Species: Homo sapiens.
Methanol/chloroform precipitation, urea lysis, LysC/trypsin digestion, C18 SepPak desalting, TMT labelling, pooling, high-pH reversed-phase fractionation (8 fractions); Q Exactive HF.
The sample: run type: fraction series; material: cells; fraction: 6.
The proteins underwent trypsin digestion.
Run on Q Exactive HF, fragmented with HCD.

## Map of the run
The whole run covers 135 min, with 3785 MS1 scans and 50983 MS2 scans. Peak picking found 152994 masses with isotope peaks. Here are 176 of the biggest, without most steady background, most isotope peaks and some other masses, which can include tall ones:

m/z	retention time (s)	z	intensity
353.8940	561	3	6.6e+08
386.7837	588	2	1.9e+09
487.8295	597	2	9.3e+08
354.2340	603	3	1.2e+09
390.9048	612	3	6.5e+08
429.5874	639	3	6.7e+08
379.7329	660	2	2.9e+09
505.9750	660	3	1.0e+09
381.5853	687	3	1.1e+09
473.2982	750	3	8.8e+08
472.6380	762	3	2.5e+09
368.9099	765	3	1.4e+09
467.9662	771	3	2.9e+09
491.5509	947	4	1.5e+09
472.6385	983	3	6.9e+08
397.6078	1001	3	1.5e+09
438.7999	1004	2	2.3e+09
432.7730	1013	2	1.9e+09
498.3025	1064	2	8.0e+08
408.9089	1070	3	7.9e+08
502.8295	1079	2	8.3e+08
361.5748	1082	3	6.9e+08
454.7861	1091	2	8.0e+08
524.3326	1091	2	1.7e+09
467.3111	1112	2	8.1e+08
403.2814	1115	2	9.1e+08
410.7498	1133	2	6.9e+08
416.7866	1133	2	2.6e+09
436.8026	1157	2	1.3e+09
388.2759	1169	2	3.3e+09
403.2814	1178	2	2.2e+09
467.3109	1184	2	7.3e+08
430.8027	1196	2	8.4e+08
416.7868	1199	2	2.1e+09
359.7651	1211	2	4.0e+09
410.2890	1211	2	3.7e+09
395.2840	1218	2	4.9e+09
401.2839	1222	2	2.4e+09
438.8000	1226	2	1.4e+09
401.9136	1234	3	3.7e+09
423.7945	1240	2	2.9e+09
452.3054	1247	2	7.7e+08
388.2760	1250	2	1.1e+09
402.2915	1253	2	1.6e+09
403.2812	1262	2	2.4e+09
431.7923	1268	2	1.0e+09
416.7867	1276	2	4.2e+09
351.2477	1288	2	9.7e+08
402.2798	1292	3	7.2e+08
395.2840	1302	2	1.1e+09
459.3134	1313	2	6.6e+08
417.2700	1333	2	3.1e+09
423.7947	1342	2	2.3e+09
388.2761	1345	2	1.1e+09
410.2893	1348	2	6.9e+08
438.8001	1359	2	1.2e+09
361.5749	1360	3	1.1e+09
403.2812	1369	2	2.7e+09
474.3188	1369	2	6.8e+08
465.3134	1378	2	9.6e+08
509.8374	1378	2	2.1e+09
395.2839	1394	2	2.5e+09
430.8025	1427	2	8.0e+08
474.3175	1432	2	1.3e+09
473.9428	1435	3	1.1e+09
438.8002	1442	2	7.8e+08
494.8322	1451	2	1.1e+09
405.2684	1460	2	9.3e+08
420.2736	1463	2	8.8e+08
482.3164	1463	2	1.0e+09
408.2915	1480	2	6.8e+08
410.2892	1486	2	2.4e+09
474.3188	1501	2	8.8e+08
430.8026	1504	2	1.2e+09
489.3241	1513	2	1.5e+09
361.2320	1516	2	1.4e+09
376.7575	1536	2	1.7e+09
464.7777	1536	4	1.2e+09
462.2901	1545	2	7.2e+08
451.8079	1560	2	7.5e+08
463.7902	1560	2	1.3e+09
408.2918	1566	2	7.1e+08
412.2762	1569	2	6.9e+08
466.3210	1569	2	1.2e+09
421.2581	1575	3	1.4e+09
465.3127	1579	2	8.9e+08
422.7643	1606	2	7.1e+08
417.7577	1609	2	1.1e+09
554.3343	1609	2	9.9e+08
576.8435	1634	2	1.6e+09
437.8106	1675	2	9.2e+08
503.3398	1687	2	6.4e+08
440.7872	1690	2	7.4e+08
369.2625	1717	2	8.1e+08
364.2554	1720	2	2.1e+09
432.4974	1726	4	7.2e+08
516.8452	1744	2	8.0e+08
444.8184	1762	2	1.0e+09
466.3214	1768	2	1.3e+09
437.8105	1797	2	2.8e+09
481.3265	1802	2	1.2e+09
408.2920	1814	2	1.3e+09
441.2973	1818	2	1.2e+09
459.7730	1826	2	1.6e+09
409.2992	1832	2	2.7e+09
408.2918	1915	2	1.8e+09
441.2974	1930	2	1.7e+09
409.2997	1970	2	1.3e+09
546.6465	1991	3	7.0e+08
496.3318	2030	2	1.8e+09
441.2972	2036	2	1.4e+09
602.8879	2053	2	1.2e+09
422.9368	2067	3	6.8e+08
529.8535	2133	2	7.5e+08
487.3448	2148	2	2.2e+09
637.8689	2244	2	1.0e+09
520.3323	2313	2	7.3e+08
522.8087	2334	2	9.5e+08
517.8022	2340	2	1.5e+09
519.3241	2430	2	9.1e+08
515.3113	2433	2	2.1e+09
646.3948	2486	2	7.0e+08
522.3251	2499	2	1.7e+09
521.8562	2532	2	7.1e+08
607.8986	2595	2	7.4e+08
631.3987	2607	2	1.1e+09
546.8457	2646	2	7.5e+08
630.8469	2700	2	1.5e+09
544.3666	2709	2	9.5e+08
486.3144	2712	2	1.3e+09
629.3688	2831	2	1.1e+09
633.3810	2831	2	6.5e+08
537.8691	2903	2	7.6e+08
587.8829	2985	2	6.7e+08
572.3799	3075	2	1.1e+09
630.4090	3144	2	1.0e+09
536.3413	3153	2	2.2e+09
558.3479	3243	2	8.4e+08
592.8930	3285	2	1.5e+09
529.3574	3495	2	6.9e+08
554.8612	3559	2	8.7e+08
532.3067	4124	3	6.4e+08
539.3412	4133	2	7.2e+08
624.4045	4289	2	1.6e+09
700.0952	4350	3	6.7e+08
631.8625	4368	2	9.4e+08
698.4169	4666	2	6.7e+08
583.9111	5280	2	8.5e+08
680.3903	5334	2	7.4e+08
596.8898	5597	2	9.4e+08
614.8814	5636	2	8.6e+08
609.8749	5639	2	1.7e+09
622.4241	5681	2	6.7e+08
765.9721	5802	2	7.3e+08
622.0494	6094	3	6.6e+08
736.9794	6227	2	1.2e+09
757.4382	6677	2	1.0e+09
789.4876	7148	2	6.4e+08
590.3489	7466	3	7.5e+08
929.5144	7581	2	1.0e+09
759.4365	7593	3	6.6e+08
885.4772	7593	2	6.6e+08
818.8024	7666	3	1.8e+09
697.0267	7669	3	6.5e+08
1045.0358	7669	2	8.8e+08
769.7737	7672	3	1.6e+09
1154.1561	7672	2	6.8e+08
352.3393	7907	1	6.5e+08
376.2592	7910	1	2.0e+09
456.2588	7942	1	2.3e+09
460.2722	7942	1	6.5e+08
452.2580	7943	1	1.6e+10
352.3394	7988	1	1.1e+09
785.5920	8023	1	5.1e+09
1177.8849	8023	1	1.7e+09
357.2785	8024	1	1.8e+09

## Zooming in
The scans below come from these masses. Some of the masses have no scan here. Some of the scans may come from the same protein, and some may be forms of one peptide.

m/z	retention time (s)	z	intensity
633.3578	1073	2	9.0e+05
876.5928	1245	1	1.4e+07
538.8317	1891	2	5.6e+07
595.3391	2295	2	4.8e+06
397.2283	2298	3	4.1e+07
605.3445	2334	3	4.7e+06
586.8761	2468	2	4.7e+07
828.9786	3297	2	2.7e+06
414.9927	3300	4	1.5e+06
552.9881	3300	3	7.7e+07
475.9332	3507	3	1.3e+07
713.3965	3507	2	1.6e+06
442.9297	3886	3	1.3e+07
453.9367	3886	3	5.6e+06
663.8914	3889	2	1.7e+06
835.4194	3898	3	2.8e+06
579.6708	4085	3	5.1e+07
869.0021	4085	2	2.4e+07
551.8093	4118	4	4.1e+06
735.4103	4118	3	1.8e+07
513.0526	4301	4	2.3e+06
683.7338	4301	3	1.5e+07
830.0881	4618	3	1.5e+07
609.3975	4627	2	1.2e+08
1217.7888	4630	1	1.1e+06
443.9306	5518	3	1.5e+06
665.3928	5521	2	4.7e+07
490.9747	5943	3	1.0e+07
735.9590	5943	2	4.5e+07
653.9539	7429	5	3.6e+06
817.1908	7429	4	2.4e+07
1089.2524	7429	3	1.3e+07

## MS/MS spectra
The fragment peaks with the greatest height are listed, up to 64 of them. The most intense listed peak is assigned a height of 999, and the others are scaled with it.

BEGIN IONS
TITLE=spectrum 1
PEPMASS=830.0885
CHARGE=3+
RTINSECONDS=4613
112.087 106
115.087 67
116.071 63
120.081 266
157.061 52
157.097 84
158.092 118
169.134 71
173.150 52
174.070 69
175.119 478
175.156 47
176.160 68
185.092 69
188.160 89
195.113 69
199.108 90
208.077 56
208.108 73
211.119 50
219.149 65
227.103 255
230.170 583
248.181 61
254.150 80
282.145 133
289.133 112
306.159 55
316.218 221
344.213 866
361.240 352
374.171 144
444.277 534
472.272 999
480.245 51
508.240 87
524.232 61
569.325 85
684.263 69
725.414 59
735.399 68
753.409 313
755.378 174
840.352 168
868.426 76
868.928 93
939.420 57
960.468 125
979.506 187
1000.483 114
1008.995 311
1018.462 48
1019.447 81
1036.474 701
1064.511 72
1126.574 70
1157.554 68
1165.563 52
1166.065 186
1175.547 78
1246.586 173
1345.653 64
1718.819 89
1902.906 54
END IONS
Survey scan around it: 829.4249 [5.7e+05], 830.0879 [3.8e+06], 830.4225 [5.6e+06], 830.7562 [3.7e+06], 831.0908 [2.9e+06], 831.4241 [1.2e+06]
Suggested sequence: [TMT6plex]-NQPPSPEFVARPVGVC[Carbamidomethyl]SMMR (confident, 99%)
From: Guanidino acid hydrolase, mitochondrial (AGMAT, Q9BSE5)
What each peak is:
R-NH3 immonium 112.087
F immonium 120.081
internal VG 157.097
y1-NH3 158.092
y1 175.119
internal PS 185.092
internal PP 195.113
internal PE-CO 199.108
internal PE 227.103
whole tag 230.170
internal PVG 254.150
internal PPS 282.145
y2-NH3 289.133
y2 306.159
a1 316.218
b1 344.213
internal PEF 374.171
a2 444.277
b2 472.272
internal PPSPE 508.240
y4 524.232
b3 569.325
y5 684.263
a5 725.414
b5-H2O 735.399
b5 753.409
y13²⁺ 755.378
y7 840.352
y15²⁺ 868.426
y15²⁺ 13C 868.928
y8 939.420
y17²⁺ 960.468
b7 979.506
y18-NH3²⁺ 1000.483
y18²⁺ 1008.995
y9-H2O 1018.462
y9-NH3 1019.447
y9 1036.474
y19-NH3²⁺ 1064.511
b8 1126.574
y10-NH3 1175.547
y11-NH3 1246.586
y12-NH3 1345.653
y15-NH3 1718.819
y17-NH3 1902.906

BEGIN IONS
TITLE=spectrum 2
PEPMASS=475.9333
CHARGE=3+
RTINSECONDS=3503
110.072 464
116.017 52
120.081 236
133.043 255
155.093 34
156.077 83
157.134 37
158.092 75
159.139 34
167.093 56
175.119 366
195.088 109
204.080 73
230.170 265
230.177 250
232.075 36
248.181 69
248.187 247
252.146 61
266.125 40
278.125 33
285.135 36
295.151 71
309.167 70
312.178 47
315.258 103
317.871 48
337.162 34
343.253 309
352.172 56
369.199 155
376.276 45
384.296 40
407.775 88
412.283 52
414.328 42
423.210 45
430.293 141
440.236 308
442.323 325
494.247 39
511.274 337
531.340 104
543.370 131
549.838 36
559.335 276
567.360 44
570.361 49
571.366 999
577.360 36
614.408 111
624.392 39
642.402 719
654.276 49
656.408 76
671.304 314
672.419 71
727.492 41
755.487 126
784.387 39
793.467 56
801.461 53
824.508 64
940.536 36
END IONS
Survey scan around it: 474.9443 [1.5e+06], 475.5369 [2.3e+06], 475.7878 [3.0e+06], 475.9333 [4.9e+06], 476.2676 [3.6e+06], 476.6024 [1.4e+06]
Suggested sequence: [TMT6plex]-LVEALC[Carbamidomethyl]AAGHR (confident, 99%)
From: Thymidylate kinase (DTYMK, P23919)
What each peak is:
H immonium 110.072
C(cam) immonium 133.043
y1-NH3 158.092
internal GH-CO 167.093
y1 175.119
internal GH 195.088
internal C[Carbamidomethyl]A-CO 204.080
whole tag 230.170
internal C[Carbamidomethyl]A 232.075
internal AGH 266.125
y2-NH3 295.151
y2 312.178
a1 315.258
internal AAGH 337.162
b1 343.253
y3-NH3 352.172
y3 369.199
a2 414.328
y4-NH3 423.210
y4 440.236
b2 442.323
y5-NH3 494.247
y5 511.274
a3 543.370
b3 571.366
a4 614.408
b4-H2O 624.392
b4 642.402
y6-NH3 654.276
y6 671.304
a5 727.492
b5 755.487
y7 784.387

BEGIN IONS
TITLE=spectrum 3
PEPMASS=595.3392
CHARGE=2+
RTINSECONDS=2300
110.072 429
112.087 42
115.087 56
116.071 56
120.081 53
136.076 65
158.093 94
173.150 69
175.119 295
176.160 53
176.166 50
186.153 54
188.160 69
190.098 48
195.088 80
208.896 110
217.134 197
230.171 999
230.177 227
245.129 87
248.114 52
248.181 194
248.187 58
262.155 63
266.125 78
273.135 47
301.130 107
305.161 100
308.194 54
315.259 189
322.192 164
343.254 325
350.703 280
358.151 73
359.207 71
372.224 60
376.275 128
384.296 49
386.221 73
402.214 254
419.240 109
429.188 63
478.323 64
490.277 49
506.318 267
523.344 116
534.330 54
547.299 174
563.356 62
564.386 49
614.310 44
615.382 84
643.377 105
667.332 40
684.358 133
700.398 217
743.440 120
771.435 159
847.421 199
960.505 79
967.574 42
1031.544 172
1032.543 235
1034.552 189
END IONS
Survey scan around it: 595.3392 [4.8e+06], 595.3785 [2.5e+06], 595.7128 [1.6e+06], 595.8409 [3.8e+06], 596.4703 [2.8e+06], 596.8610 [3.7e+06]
Suggested sequence: [TMT6plex]-LYHGAPFR (confident, 99%)
From: Guanidino acid hydrolase, mitochondrial (AGMAT, Q9BSE5)
What each peak is:
H immonium 110.072
R-NH3 immonium 112.087
F immonium 120.081
Y immonium 136.076
y1-NH3 158.093
y1 175.119
internal HG 195.088
internal PF-CO 217.134
whole tag 230.171
internal PF 245.129
internal HGA 266.125
internal YH-CO 273.135
internal YH 301.130
y2-NH3 305.161
a1 315.259
b1 343.254
b4²⁺ 350.703
internal YHG 358.151
b5²⁺ 386.221
y3-NH3 402.214
y3 419.240
internal YHGA 429.188
a2 478.323
y4 490.277
b2 506.318
y5 547.299
a3 615.382
b3 643.377
y6-NH3 667.332
y6 684.358
b4 700.398
a5 743.440
b5 771.435
y7 847.421

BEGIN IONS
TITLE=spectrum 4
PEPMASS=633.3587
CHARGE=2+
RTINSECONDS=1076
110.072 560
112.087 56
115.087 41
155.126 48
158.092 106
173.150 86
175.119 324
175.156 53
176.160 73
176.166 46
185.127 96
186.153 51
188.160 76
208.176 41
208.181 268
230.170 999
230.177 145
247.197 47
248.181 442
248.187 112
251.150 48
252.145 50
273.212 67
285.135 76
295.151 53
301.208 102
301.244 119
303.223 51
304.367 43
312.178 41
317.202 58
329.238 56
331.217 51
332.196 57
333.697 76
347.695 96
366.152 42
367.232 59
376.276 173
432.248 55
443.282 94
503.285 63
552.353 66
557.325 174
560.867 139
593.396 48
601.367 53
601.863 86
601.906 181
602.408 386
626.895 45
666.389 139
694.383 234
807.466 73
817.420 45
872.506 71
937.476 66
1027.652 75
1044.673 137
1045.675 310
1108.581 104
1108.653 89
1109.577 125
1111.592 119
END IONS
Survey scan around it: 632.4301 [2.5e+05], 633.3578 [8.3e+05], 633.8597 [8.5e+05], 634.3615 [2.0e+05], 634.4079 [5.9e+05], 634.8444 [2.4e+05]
Suggested sequence: [TMT6plex]-VNNHLFHR (confident, 99%)
From: Phosphatidylinositol 5-phosphate 4-kinase type-2 gamma (PIP4K2C, Q8TBX8)
What each peak is:
H immonium 110.072
R-NH3 immonium 112.087
y1-NH3 158.092
y1 175.119
whole tag 230.170
y2-NH3 295.151
a1 301.244
y2 312.178
b1 329.238
b4²⁺ 347.695
internal NNH 366.152
b2 443.282
b3 557.325
a4 666.389
b4 694.383
b5 807.466
y7 937.476

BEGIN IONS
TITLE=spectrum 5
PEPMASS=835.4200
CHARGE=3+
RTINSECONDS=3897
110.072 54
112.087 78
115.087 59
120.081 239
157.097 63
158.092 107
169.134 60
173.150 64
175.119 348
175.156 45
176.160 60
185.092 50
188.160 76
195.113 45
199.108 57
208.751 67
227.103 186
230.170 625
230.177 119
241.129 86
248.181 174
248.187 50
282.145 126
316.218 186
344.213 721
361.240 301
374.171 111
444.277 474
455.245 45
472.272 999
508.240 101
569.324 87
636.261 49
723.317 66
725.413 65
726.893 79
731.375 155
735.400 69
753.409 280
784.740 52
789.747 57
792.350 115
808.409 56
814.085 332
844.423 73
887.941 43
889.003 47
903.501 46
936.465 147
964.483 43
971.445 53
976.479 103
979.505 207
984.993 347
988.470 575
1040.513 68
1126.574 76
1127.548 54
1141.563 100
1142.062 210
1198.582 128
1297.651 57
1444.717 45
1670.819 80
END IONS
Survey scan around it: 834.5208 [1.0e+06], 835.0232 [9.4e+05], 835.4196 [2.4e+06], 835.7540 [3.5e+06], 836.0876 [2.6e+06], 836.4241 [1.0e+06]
Suggested sequence: [TMT6plex]-NQPPSPEFVARPVGVC[Carbamidomethyl]SM[Oxidation]MR (tentative, 50%); [TMT6plex]-NQPPSPEFVARPVGVC[Carbamidomethyl]SMM[Oxidation]R (tentative, 40%)
From: Guanidino acid hydrolase, mitochondrial (AGMAT, Q9BSE5)
What each peak is for the first candidate:
R-NH3 immonium 112.087
F immonium 120.081
internal VG 157.097
y1-NH3 158.092
y1 175.119
internal PS 185.092
internal PP 195.113
y3²⁺ 227.103
whole tag 230.170
internal PPS 282.145
a1 316.218
b1 344.213
internal PEF 374.171
a2 444.277
b2-NH3 455.245
b2 472.272
internal PPSPE 508.240
b3 569.324
y5-CH4SO 636.261
a5 725.413
b11²⁺ 726.893
b5-H2O 735.400
b5 753.409
y7-CH4SO 792.350
precursor-CH4SO³⁺ 814.085
b7 979.505
y9-CH4SO 988.470
b8 1126.574

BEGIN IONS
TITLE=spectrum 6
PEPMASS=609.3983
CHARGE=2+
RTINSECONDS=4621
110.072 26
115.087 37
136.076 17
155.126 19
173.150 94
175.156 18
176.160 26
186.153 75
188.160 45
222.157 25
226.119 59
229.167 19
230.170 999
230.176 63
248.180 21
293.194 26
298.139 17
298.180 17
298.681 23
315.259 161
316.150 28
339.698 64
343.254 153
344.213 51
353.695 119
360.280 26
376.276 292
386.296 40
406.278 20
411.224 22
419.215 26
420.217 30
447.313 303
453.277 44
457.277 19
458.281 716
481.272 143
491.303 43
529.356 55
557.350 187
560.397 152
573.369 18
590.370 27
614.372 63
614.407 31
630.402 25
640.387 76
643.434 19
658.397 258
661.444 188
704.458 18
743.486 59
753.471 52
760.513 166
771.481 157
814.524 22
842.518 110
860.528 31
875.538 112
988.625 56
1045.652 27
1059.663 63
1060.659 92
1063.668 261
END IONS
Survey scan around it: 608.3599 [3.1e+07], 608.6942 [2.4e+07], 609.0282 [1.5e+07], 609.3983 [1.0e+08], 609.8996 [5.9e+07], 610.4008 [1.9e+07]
Suggested sequence: [TMT6plex]-LDVTLAK[TMT6plex] (confident, 99%)
From: Microtubule-associated protein 4 (MAP4, P27816)
What each peak is:
whole tag 230.170
internal DVT-H2O 298.139
a1 315.259
internal DVT 316.150
b1 343.254
y1 376.276
y2 447.313
b2 458.281
a3 529.356
b3 557.350
y3 560.397
a4 630.402
b4-H2O 640.387
y4-H2O 643.434
b4 658.397
y4 661.444
y5-NH3 743.486
b5-H2O 753.471
y5 760.513
b5 771.481
a6 814.524
b6 842.518
y6 875.538

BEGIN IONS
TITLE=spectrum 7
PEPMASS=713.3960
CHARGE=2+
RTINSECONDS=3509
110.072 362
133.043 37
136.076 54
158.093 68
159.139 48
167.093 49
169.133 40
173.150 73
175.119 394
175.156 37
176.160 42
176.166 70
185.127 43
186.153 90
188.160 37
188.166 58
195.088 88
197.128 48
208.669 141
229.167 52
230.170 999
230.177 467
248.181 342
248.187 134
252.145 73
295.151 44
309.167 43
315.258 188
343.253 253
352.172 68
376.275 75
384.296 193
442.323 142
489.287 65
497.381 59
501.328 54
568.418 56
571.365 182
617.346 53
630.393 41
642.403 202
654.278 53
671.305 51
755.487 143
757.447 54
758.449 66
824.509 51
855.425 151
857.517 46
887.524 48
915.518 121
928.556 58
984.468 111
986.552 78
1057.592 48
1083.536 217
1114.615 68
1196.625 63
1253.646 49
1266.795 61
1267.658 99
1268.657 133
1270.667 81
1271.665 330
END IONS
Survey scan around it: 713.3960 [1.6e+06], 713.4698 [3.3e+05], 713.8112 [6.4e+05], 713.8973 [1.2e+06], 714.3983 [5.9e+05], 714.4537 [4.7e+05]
Same neutral mass as scan 2, in a different charge state and at about the same time. The peaks in common include that scan's b1, b2, b3, b4, b5, y1 and y6.
Suggested sequence: [TMT6plex]-LVEALC[Carbamidomethyl]AAGHR (confident, 99%)
From: Thymidylate kinase (DTYMK, P23919)
What each peak is:
H immonium 110.072
C(cam) immonium 133.043
y1-NH3 158.093
y1 175.119
whole tag 230.170
y2-NH3 295.151
a1 315.258
b1 343.253
y3-NH3 352.172
b2 442.323
b3 571.365
b4 642.403
y6-NH3 654.278
y6 671.305
b5 755.487
y8 855.425
a6 887.524
b6 915.518
y9 984.468
b7 986.552
b8 1057.592
y10 1083.536
b9 1114.615

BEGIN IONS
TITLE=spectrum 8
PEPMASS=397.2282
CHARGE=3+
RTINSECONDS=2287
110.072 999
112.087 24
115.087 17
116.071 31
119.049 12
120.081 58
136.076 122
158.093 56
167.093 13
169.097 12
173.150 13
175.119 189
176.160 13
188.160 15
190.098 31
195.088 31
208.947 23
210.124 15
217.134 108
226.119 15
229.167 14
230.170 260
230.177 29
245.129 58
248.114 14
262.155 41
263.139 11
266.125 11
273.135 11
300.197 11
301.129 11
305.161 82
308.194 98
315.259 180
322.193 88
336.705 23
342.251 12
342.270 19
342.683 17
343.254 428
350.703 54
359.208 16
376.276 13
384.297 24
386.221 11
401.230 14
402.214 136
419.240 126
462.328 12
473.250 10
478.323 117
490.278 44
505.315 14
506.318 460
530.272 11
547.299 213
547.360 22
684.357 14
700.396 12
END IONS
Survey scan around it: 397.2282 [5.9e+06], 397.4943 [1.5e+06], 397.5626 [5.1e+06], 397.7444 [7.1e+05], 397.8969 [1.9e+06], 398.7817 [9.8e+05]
Same neutral mass as scan 3, at another charge and at about the same time. Recurring here: that scan's b4, b4²⁺, b5²⁺, y1, y3, y4, y5 and y6.
Suggested sequence: [TMT6plex]-LYHGAPFR (confident, 99%)
From: Guanidino acid hydrolase, mitochondrial (AGMAT, Q9BSE5)
What each peak is:
H immonium 110.072
R-NH3 immonium 112.087
F immonium 120.081
Y immonium 136.076
y1-NH3 158.093
internal HG-CO 167.093
internal AP 169.097
y1 175.119
internal HG 195.088
y3²⁺ 210.124
internal PF-CO 217.134
internal GAP 226.119
whole tag 230.170
internal PF 245.129
internal HGA 266.125
internal YH-CO 273.135
internal YH 301.129
y2-NH3 305.161
a1 315.259
y6²⁺ 342.683
b1 343.254
b4²⁺ 350.703
b5²⁺ 386.221
y3-H2O 401.230
y3-NH3 402.214
y3 419.240
y4-NH3 473.250
a2 478.323
y4 490.278
b2 506.318
y5-NH3 530.272
y5 547.299
y6 684.357
b4 700.396

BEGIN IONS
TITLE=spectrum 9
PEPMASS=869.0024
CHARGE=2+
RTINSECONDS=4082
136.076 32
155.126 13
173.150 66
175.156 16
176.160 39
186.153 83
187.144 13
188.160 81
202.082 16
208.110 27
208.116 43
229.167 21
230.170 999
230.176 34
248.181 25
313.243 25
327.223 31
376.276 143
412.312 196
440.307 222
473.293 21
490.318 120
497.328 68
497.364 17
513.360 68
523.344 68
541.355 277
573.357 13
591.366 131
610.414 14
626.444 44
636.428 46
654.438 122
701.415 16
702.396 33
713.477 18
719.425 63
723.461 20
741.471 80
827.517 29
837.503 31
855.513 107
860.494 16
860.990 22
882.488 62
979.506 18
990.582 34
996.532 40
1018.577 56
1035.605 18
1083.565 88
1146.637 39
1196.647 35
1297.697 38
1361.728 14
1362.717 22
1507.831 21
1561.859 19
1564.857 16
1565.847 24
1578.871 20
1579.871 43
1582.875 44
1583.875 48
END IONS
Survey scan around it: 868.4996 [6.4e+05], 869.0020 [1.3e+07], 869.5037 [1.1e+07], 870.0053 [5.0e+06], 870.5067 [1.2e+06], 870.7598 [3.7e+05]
Suggested sequence: [TMT6plex]-PLTLSNYQTNK[TMT6plex] (confident, 99%)
From: Cystatin-B (CSTB, P04080)
What each peak is:
Y immonium 136.076
internal SN 202.082
whole tag 230.170
b1 327.223
y1 376.276
a2 412.312
b2 440.307
y2-NH3 473.293
y2 490.318
a3 513.360
b3-H2O 523.344
b3 541.355
y3-H2O 573.357
y3 591.366
a4 626.444
b4-H2O 636.428
b4 654.438
y4-H2O 701.415
y4-NH3 702.396
a5 713.477
y4 719.425
b5-H2O 723.461
b5 741.471
a6 827.517
b6-H2O 837.503
b6 855.513
precursor-NH3²⁺ 860.494
precursor-NH3²⁺ 13C 860.990
y5 882.488
y6-NH3 979.506
a7 990.582
y6 996.532
b7 1018.577
y7 1083.565
b8 1146.637
y8 1196.647
y9 1297.697
b10 1361.728

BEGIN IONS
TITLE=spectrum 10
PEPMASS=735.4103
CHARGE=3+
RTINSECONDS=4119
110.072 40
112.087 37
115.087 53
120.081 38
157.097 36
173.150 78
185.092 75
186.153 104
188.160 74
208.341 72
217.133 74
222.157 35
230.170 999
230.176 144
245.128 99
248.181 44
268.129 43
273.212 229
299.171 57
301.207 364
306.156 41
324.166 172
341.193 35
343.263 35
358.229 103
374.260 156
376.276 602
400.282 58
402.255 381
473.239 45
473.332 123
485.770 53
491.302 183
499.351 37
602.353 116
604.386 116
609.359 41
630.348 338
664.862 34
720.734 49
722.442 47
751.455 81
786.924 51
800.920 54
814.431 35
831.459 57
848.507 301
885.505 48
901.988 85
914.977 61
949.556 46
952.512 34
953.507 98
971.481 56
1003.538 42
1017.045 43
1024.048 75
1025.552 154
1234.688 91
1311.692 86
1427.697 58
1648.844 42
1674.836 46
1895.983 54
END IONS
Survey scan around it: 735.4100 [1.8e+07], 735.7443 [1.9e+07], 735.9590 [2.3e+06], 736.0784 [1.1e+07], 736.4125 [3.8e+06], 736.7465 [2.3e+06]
Suggested sequence: [TMT6plex]-ATPMPSRPSTTPFIDK[TMT6plex] (confident, 99%)
From: Microtubule-associated protein 4 (MAP4, P27816)
What each peak is:
R-NH3 immonium 112.087
F immonium 120.081
internal PS-CO 157.097
internal PS 185.092
internal PF-CO 217.133
whole tag 230.170
internal PF 245.128
a1 273.212
b1 301.207
internal PSR 341.193
a2 374.260
y1 376.276
b2 402.255
internal PFID 473.239
b7²⁺ 485.770
y2 491.302
a4 602.353
y3 604.386
b4 630.348
y4 751.455
b13²⁺ 800.920
b6 814.431
y5 848.507
y14²⁺ 901.988
b15²⁺ 914.977
y6 949.556
y15²⁺ 952.512
b7-NH3 953.507
y9 1234.688

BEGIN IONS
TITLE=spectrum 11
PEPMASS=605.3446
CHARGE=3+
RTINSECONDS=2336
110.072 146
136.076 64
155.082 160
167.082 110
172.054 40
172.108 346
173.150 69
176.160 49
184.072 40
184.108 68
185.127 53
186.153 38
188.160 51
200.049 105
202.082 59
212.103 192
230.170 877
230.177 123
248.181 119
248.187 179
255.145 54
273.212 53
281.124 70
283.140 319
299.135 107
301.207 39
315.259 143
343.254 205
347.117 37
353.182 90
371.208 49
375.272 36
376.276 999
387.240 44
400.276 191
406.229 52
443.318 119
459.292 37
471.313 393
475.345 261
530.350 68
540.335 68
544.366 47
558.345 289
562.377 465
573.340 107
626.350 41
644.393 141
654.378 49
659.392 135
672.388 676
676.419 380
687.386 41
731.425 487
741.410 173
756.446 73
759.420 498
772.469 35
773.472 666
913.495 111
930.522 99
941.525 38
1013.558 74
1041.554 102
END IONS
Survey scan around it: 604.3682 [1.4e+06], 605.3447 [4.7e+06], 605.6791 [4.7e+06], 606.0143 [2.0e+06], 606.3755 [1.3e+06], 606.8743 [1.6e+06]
Suggested sequence: [TMT6plex]-LGASNSPGQPNSVK[TMT6plex] (confident, 99%)
From: RNA-binding protein 25 (RBM25, P49756)
What each peak is:
internal PG 155.082
internal SN-H2O 184.072
internal PN-CO 184.108
internal SN 202.082
internal PN 212.103
whole tag 230.170
internal NSP-H2O 281.124
internal PGQ 283.140
internal NSP 299.135
a1 315.259
b1 343.254
y1 376.276
y5²⁺ 387.240
b2 400.276
a3 443.318
b3 471.313
y2 475.345
a4 530.350
b4-H2O 540.335
y3-H2O 544.366
b4 558.345
y3 562.377
a5 644.393
b5-H2O 654.378
y4-NH3 659.392
b5 672.388
y4 676.419
a6 731.425
b6-H2O 741.410
y5-NH3 756.446
b6 759.420
y5 773.472
b8 913.495
y7-NH3 941.525
a9 1013.558
b9 1041.554

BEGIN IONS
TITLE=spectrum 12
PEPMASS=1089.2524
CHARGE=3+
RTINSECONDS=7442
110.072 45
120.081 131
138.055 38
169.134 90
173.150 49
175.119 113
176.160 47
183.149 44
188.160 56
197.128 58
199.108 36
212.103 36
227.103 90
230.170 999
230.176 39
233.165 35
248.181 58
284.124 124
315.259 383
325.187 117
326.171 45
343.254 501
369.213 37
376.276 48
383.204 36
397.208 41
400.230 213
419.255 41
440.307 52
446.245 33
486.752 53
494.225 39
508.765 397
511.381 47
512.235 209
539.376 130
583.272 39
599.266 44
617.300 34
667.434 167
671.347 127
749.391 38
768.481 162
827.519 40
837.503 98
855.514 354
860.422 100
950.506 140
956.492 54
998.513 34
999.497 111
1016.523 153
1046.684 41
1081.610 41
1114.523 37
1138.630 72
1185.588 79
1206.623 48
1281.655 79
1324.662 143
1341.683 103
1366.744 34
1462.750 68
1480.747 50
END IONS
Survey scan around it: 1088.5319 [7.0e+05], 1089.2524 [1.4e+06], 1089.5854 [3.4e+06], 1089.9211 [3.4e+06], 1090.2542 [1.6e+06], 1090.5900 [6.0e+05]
Suggested sequence: [TMT6plex]-LPVQTSPEGLDAAFIGVPLDTGTSNRPGAR (fairly confident, 90%)
From: Guanidino acid hydrolase, mitochondrial (AGMAT, Q9BSE5)
What each peak is:
F immonium 120.081
internal PV-CO 169.134
y1 175.119
internal PV 197.128
internal PE-CO 199.108
internal PE 227.103
whole tag 230.170
internal PEG 284.124
a1 315.259
internal PVQ 325.187
internal PLD 326.171
b1 343.254
y4-NH3 383.204
internal PEGL 397.208
y4 400.230
b2 440.307
y10²⁺ 508.765
a3 511.381
internal PEGLD 512.235
b3 539.376
internal PEGLDA 583.272
b4 667.434
y13²⁺ 671.347
y15²⁺ 749.391
b5 768.481
a6 827.519
b6-H2O 837.503
b6 855.514
y19²⁺ 950.506
y10-H2O 998.513
y10-NH3 999.497
y10 1016.523
b8 1081.610
y11-NH3 1114.523
b9 1138.630
y13-NH3 1324.662
y13 1341.683
b11 1366.744
y15-NH3 1480.747

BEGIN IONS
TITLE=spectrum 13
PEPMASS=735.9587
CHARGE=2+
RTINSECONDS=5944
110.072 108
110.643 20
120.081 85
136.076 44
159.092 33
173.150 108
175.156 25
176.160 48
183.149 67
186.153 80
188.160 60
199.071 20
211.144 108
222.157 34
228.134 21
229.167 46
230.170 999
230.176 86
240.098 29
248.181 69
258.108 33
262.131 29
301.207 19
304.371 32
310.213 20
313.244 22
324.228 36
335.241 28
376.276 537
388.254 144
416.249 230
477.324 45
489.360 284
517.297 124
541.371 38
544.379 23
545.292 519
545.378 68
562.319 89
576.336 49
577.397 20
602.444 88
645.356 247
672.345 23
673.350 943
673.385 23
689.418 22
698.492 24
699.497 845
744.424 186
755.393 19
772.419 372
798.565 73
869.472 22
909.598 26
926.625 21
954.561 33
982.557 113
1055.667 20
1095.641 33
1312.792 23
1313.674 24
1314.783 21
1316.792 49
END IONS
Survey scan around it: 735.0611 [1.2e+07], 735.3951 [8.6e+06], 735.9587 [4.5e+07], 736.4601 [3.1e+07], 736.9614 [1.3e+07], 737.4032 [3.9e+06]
Suggested sequence: [TMT6plex]-WEQVPLIK[TMT6plex] (confident, 99%)
From: Thymidylate kinase (DTYMK, P23919)
What each peak is:
W immonium 159.092
internal PL-CO 183.149
internal PL 211.144
internal QV 228.134
whole tag 230.170
internal EQ-H2O 240.098
internal EQ 258.108
internal VPL 310.213
internal PLI 324.228
y1 376.276
a1 388.254
b1 416.249
y2 489.360
a2 517.297
b2 545.292
y3 602.444
a3 645.356
b3 673.350
y4 699.497
a4 744.424
b4-NH3 755.393
b4 772.419
y5 798.565
b5 869.472
y6-NH3 909.598
y6 926.625
a6 954.561
b6 982.557
y7 1055.667
b7 1095.641

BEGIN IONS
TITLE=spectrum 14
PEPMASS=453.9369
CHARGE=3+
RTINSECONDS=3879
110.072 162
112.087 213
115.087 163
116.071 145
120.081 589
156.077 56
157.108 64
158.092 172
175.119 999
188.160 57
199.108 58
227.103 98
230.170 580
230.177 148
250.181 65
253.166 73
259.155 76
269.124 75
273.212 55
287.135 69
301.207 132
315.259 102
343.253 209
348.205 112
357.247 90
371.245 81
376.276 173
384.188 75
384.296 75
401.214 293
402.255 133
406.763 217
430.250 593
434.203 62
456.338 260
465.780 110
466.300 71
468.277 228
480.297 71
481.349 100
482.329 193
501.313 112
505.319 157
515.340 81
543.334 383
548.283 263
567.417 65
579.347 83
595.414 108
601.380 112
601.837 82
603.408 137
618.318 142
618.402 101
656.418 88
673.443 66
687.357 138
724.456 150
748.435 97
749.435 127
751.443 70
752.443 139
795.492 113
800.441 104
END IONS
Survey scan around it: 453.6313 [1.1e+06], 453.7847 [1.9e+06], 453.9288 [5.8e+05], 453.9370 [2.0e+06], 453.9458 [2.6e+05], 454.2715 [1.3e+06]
Suggested sequence: [TMT6plex]-AELLRFPER (confident, 99%)
From: Thymidylate kinase (DTYMK, P23919)
What each peak is:
R-NH3 immonium 112.087
F immonium 120.081
y1-H2O 157.108
y1-NH3 158.092
y1 175.119
internal PE-CO 199.108
internal PE 227.103
whole tag 230.170
a1 273.212
y2-NH3 287.135
b1 301.207
y3-NH3 384.188
y3 401.214
a2 402.255
b5²⁺ 406.763
b2 430.250
y7²⁺ 465.780
b6²⁺ 480.297
a3 515.340
b3 543.334
y4 548.283
b4 656.418
y5-NH3 687.357
b5-NH3 795.492
y6-NH3 800.441

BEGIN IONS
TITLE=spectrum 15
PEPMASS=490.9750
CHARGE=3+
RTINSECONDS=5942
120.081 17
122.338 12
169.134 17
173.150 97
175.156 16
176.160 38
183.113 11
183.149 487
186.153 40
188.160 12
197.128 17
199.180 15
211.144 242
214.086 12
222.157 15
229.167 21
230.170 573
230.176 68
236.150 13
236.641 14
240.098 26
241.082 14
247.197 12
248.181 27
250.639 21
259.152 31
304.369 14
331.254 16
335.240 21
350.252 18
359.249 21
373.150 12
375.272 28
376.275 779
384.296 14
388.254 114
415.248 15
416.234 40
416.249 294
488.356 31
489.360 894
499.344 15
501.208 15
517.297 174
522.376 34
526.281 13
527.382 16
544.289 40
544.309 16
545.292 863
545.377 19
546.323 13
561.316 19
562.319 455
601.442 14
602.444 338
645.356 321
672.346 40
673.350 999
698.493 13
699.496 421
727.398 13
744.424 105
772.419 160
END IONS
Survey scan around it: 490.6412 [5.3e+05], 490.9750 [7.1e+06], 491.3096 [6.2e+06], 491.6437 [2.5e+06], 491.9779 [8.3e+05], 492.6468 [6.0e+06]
The same neutral mass as scan 13, in a different charge state and at about the same time. Recurring here: that scan's b1, b2, b3, b4, y1, y2, y3 and y4.
Suggested sequence: [TMT6plex]-WEQVPLIK[TMT6plex] (confident, 99%)
From: Thymidylate kinase (DTYMK, P23919)
What each peak is:
internal VP-CO 169.134
internal PL-CO 183.149
internal VP 197.128
internal PL 211.144
whole tag 230.170
y4²⁺ 350.252
y1-NH3 359.249
y1 376.275
a1 388.254
b1 416.249
y2 489.360
a2 517.297
b2 545.292
y3 602.444
a3 645.356
b3 673.350
y4 699.496
a4 744.424
b4 772.419

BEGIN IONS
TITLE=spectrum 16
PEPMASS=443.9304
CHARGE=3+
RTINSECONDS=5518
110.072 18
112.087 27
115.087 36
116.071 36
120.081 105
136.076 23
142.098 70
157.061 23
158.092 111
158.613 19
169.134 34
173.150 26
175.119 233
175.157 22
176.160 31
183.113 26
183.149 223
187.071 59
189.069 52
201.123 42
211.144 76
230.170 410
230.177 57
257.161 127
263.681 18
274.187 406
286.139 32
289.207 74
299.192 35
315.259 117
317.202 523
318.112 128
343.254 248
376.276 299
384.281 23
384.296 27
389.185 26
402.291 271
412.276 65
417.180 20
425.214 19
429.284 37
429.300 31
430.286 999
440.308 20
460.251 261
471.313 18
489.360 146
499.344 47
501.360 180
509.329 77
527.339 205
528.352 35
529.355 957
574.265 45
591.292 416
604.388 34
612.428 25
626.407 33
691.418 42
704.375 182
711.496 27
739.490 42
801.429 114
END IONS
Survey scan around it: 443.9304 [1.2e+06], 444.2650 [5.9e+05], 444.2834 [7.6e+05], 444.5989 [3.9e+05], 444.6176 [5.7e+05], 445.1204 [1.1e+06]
Suggested sequence: [TMT6plex]-SLVPLMGEVR (confident, 99%)
From: Guanidino acid hydrolase, mitochondrial (AGMAT, Q9BSE5)
What each peak is:
R-NH3 immonium 112.087
y1-NH3 158.092
y1 175.119
internal PL-CO 183.149
internal GE 187.071
internal MG 189.069
internal PL 211.144
whole tag 230.170
y2-NH3 257.161
y2 274.187
internal GEV 286.139
a1 289.207
b1 317.202
internal MGE 318.112
a2 402.291
b2-H2O 412.276
internal MGEV 417.180
b2 430.286
y4 460.251
a3 501.360
b3 529.355
y5-NH3 574.265
y5 591.292
b4 626.407
y6 704.375
a5 711.496
b5 739.490
y7 801.429

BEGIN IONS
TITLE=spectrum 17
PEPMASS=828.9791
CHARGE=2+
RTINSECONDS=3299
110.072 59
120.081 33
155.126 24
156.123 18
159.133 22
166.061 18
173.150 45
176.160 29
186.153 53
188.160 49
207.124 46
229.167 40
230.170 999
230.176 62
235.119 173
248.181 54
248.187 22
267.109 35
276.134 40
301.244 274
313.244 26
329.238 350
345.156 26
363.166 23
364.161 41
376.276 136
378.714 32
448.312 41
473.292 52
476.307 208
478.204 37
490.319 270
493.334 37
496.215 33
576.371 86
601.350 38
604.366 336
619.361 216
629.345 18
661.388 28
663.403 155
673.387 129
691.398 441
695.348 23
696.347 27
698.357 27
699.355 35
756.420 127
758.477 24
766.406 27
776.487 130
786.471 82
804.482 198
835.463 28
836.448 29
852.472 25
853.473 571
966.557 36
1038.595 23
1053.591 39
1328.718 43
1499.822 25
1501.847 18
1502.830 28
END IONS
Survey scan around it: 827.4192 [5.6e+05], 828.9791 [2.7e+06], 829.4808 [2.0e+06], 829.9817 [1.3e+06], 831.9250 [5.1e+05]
Suggested sequence: [TMT6plex]-VFQSLPHENK[TMT6plex] (confident, 99%)
From: Cystatin-B (CSTB, P04080)
What each peak is:
H immonium 110.072
F immonium 120.081
internal PH-CO 207.124
whole tag 230.170
internal PH 235.119
internal HE 267.109
internal FQ 276.134
a1 301.244
b1 329.238
internal FQS-H2O 345.156
internal FQS 363.166
internal PHE 364.161
y1 376.276
a2 448.312
y2-NH3 473.292
b2 476.307
internal PHEN 478.204
y2 490.319
a3 576.371
y3-H2O 601.350
b3 604.366
y3 619.361
a4 663.403
b4-H2O 673.387
b4 691.398
y4 756.420
a5 776.487
b5-H2O 786.471
b5 804.482
y5-H2O 835.463
y5-NH3 836.448
y5 853.473
y6 966.557
b7 1038.595
y7 1053.591
y9 1328.718

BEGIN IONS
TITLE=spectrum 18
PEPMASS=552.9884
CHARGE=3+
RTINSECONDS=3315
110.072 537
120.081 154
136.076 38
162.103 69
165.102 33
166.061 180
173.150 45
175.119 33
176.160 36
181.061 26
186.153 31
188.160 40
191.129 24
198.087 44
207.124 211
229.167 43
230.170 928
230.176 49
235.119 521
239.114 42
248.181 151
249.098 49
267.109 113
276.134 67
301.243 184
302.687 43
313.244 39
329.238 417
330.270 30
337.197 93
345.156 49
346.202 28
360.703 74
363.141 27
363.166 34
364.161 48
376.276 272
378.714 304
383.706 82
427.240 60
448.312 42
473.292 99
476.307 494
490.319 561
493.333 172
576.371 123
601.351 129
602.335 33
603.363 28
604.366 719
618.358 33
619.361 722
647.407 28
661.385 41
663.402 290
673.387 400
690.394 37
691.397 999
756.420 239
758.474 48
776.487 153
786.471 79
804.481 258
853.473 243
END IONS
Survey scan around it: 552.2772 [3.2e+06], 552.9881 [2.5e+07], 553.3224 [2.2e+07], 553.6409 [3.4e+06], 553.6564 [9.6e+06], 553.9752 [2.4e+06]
Same neutral mass as scan 17, at another charge and at about the same time. Shared peaks include scan 17's b3, b4, b5, y1, y2, y3, y4 and y5.
Suggested sequence: [TMT6plex]-VFQSLPHENK[TMT6plex] (confident, 99%)
From: Cystatin-B (CSTB, P04080)
What each peak is:
H immonium 110.072
F immonium 120.081
internal PH-CO 207.124
whole tag 230.170
internal PH 235.119
internal HE-CO 239.114
internal HE-H2O 249.098
internal HE 267.109
internal FQ 276.134
a1 301.243
b1 329.238
internal FQS-H2O 345.156
internal FQS 363.166
internal PHE 364.161
y1 376.276
y4²⁺ 378.714
y5²⁺ 427.240
a2 448.312
y2-NH3 473.292
b2 476.307
y2 490.319
a3 576.371
y3-H2O 601.351
y3-NH3 602.335
b3 604.366
y3 619.361
a4 663.402
b4-H2O 673.387
b4 691.397
y4 756.420
a5 776.487
b5-H2O 786.471
b5 804.481
y5 853.473

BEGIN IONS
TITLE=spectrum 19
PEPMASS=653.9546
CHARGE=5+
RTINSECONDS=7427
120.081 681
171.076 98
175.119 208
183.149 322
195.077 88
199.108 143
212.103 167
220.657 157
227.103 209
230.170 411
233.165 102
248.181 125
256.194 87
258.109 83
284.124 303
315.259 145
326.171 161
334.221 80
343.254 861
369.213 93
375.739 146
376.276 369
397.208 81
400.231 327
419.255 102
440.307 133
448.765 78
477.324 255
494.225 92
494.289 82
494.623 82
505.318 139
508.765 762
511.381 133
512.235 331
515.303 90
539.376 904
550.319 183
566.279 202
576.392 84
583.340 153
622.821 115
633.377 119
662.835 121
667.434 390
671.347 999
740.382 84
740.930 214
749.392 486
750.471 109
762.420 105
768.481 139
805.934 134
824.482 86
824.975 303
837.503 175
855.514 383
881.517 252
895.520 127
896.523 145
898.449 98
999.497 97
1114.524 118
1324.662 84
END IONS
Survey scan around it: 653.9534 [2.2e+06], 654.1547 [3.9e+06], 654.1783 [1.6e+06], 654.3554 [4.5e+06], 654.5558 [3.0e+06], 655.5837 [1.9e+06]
Same neutral mass as scan 12, at another charge and at about the same time. The peaks in common include that scan's b4, b5, b6, y1, y4, y10²⁺, y13²⁺ and y15²⁺.
Suggested sequence: [TMT6plex]-LPVQTSPEGLDAAFIGVPLDTGTSNRPGAR (fairly confident, 90%)
From: Guanidino acid hydrolase, mitochondrial (AGMAT, Q9BSE5)
What each peak is:
F immonium 120.081
y1 175.119
internal PE-CO 199.108
internal PE 227.103
whole tag 230.170
internal DAA 258.109
internal PEG 284.124
a1 315.259
internal PLD 326.171
b1 343.254
internal PEGL 397.208
y4 400.231
b2 440.307
y10²⁺ 508.765
a3 511.381
internal PEGLD 512.235
b3 539.376
y11²⁺ 566.279
y12²⁺ 622.821
y13-NH3²⁺ 662.835
b4 667.434
y13²⁺ 671.347
y7-NH3 740.382
y15²⁺ 749.392
b5-H2O 750.471
b5 768.481
y16²⁺ 805.934
b6-H2O 837.503
b6 855.514
y9-NH3 898.449
y10-NH3 999.497
y11-NH3 1114.524
y13-NH3 1324.662

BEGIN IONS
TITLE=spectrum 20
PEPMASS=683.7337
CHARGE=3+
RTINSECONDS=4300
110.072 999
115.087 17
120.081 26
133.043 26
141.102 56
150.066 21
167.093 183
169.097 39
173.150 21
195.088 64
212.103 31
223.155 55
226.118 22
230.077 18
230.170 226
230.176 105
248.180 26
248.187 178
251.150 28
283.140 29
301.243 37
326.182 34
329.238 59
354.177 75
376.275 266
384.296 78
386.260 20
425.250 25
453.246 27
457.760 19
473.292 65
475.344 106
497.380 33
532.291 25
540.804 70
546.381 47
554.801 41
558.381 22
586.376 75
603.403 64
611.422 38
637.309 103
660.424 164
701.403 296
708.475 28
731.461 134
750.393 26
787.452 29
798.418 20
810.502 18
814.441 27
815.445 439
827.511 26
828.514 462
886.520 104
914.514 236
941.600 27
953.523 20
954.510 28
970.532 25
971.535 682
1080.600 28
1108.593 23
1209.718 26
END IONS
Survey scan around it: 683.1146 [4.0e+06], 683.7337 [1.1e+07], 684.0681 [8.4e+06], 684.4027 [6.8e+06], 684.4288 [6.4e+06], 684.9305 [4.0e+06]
Suggested sequence: [TMT6plex]-VGSLDNVGHLPAGGAVK[TMT6plex] (confident, 99%)
From: Microtubule-associated protein 4 (MAP4, P27816)
What each peak is:
H immonium 110.072
internal PA-CO 141.102
internal GH-CO 167.093
internal PA 169.097
internal GH 195.088
internal HL-CO 223.155
internal PAG 226.118
internal DN 230.077
whole tag 230.170
internal HL 251.150
internal PAGG 283.140
a1 301.243
b1 329.238
internal PAGGA 354.177
y1 376.275
b2 386.260
internal PAGGAV 453.246
b3 473.292
y2 475.344
y3 546.381
b9²⁺ 554.801
a4 558.381
b4 586.376
y4 603.403
y5 660.424
b5 701.403
y6 731.461
a6 787.452
b6-NH3 798.418
b6 815.445
y7 828.514
a7 886.520
b7 914.514
y8 941.600
b8-H2O 953.523
b8-NH3 954.510
b8 971.535
a9 1080.600
b9 1108.593

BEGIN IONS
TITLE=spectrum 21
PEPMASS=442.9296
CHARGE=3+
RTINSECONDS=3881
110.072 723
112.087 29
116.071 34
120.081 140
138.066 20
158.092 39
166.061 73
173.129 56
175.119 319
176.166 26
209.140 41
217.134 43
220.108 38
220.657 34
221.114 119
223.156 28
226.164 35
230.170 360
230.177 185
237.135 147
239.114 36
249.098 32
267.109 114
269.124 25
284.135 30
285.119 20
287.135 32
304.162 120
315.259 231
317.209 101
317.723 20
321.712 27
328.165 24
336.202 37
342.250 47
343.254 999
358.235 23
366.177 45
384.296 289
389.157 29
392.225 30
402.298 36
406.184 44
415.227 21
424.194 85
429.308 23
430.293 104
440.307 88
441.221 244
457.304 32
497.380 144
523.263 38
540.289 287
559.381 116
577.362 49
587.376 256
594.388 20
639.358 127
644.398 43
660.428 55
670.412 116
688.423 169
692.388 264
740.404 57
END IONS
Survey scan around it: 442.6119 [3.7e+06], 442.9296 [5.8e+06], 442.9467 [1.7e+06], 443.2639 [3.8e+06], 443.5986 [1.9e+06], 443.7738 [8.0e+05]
Suggested sequence: [TMT6plex]-LPFTVVHER (confident, 99%)
From: GPI-anchor transamidase component PIGS (PIGS, Q96S52)
What each peak is:
H immonium 110.072
R-NH3 immonium 112.087
F immonium 120.081
y1-NH3 158.092
y1 175.119
internal VH-CO 209.140
y3²⁺ 221.114
whole tag 230.170
internal VH 237.135
internal HE-CO 239.114
internal HE-H2O 249.098
internal HE 267.109
y2-NH3 287.135
y2 304.162
a1 315.259
internal VVH 336.202
b1 343.254
internal VHE 366.177
y3-NH3 424.194
b2 440.307
y3 441.221
y4-NH3 523.263
y4 540.289
a3 559.381
b3 587.376
y5 639.358
a4 660.428
b4-H2O 670.412
b4 688.423
y6 740.404

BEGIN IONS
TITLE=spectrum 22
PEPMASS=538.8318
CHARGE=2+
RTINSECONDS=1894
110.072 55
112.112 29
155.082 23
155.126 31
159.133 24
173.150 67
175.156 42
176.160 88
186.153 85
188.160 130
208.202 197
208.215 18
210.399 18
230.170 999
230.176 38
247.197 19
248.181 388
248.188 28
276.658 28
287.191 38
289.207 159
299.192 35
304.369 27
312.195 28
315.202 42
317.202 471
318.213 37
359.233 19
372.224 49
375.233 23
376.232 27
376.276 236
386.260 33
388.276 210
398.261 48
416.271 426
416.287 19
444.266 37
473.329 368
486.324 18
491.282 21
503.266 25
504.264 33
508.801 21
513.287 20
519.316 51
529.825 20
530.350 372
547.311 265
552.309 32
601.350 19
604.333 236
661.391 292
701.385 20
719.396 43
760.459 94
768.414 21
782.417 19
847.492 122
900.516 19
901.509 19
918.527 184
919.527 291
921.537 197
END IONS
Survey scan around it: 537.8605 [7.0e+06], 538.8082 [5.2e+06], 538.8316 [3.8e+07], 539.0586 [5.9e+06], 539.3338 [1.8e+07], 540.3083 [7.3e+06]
Suggested sequence: not identified

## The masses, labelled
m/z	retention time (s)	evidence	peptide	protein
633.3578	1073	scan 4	[TMT6plex]-VNNHLFHR	PIP4K2C
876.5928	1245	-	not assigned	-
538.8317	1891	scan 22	not assigned	-
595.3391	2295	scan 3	[TMT6plex]-LYHGAPFR	AGMAT
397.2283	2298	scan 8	[TMT6plex]-LYHGAPFR	AGMAT
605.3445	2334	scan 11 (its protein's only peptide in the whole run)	[TMT6plex]-LGASNSPGQPNSVK[TMT6plex]	RBM25 (rests on one peptide)
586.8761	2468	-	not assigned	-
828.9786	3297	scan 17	[TMT6plex]-VFQSLPHENK[TMT6plex]	CSTB
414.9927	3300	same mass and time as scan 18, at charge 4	[TMT6plex]-VFQSLPHENK[TMT6plex]	CSTB
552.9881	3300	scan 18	[TMT6plex]-VFQSLPHENK[TMT6plex]	CSTB
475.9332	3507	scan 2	[TMT6plex]-LVEALC[Carbamidomethyl]AAGHR	DTYMK
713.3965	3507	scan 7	[TMT6plex]-LVEALC[Carbamidomethyl]AAGHR	DTYMK
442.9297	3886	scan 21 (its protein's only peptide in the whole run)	[TMT6plex]-LPFTVVHER	PIGS (rests on one peptide)
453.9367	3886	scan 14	[TMT6plex]-AELLRFPER	DTYMK
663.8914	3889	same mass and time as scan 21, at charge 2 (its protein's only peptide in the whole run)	[TMT6plex]-LPFTVVHER	PIGS (rests on one peptide)
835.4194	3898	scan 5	[TMT6plex]-NQPPSPEFVARPVGVC[Carbamidomethyl]SM[Oxidation]MR (site uncertain)	AGMAT
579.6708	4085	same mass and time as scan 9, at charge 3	[TMT6plex]-PLTLSNYQTNK[TMT6plex]	CSTB
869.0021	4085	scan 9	[TMT6plex]-PLTLSNYQTNK[TMT6plex]	CSTB
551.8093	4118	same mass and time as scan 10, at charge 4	[TMT6plex]-ATPMPSRPSTTPFIDK[TMT6plex]	MAP4
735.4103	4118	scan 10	[TMT6plex]-ATPMPSRPSTTPFIDK[TMT6plex]	MAP4
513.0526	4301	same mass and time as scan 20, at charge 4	[TMT6plex]-VGSLDNVGHLPAGGAVK[TMT6plex]	MAP4
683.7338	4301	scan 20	[TMT6plex]-VGSLDNVGHLPAGGAVK[TMT6plex]	MAP4
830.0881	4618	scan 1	[TMT6plex]-NQPPSPEFVARPVGVC[Carbamidomethyl]SMMR	AGMAT
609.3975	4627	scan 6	[TMT6plex]-LDVTLAK[TMT6plex]	MAP4
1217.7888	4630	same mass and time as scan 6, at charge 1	[TMT6plex]-LDVTLAK[TMT6plex]	MAP4
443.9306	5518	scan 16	[TMT6plex]-SLVPLMGEVR	AGMAT
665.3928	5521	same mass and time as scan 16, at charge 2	[TMT6plex]-SLVPLMGEVR	AGMAT
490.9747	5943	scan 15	[TMT6plex]-WEQVPLIK[TMT6plex]	DTYMK
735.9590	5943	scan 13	[TMT6plex]-WEQVPLIK[TMT6plex]	DTYMK
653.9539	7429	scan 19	[TMT6plex]-LPVQTSPEGLDAAFIGVPLDTGTSNRPGAR	AGMAT
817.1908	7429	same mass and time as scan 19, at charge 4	[TMT6plex]-LPVQTSPEGLDAAFIGVPLDTGTSNRPGAR	AGMAT
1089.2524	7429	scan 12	[TMT6plex]-LPVQTSPEGLDAAFIGVPLDTGTSNRPGAR	AGMAT

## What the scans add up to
- Scans 1, 3, 5, 8, 12, 16 and 19: 4 peptides of Guanidino acid hydrolase, mitochondrial (AGMAT, Q9BSE5). These scans cover residues 42-91, 199-206 and 254-263 of its 352 residues.
- Scans 2, 7, 13, 14 and 15: 3 peptides of Thymidylate kinase (DTYMK, P23919). These scans cover residues 26-45 and 77-84 of its 212 residues.
- Scans 6, 10 and 20: 3 peptides of Microtubule-associated protein 4 (MAP4, P27816). These scans cover residues 284-290, 891-906 and 1071-1087 of its 1152 residues.
- Scans 9, 17 and 18: 2 peptides of Cystatin-B (CSTB, P04080). These scans cover residues 69-89 of its 98 residues.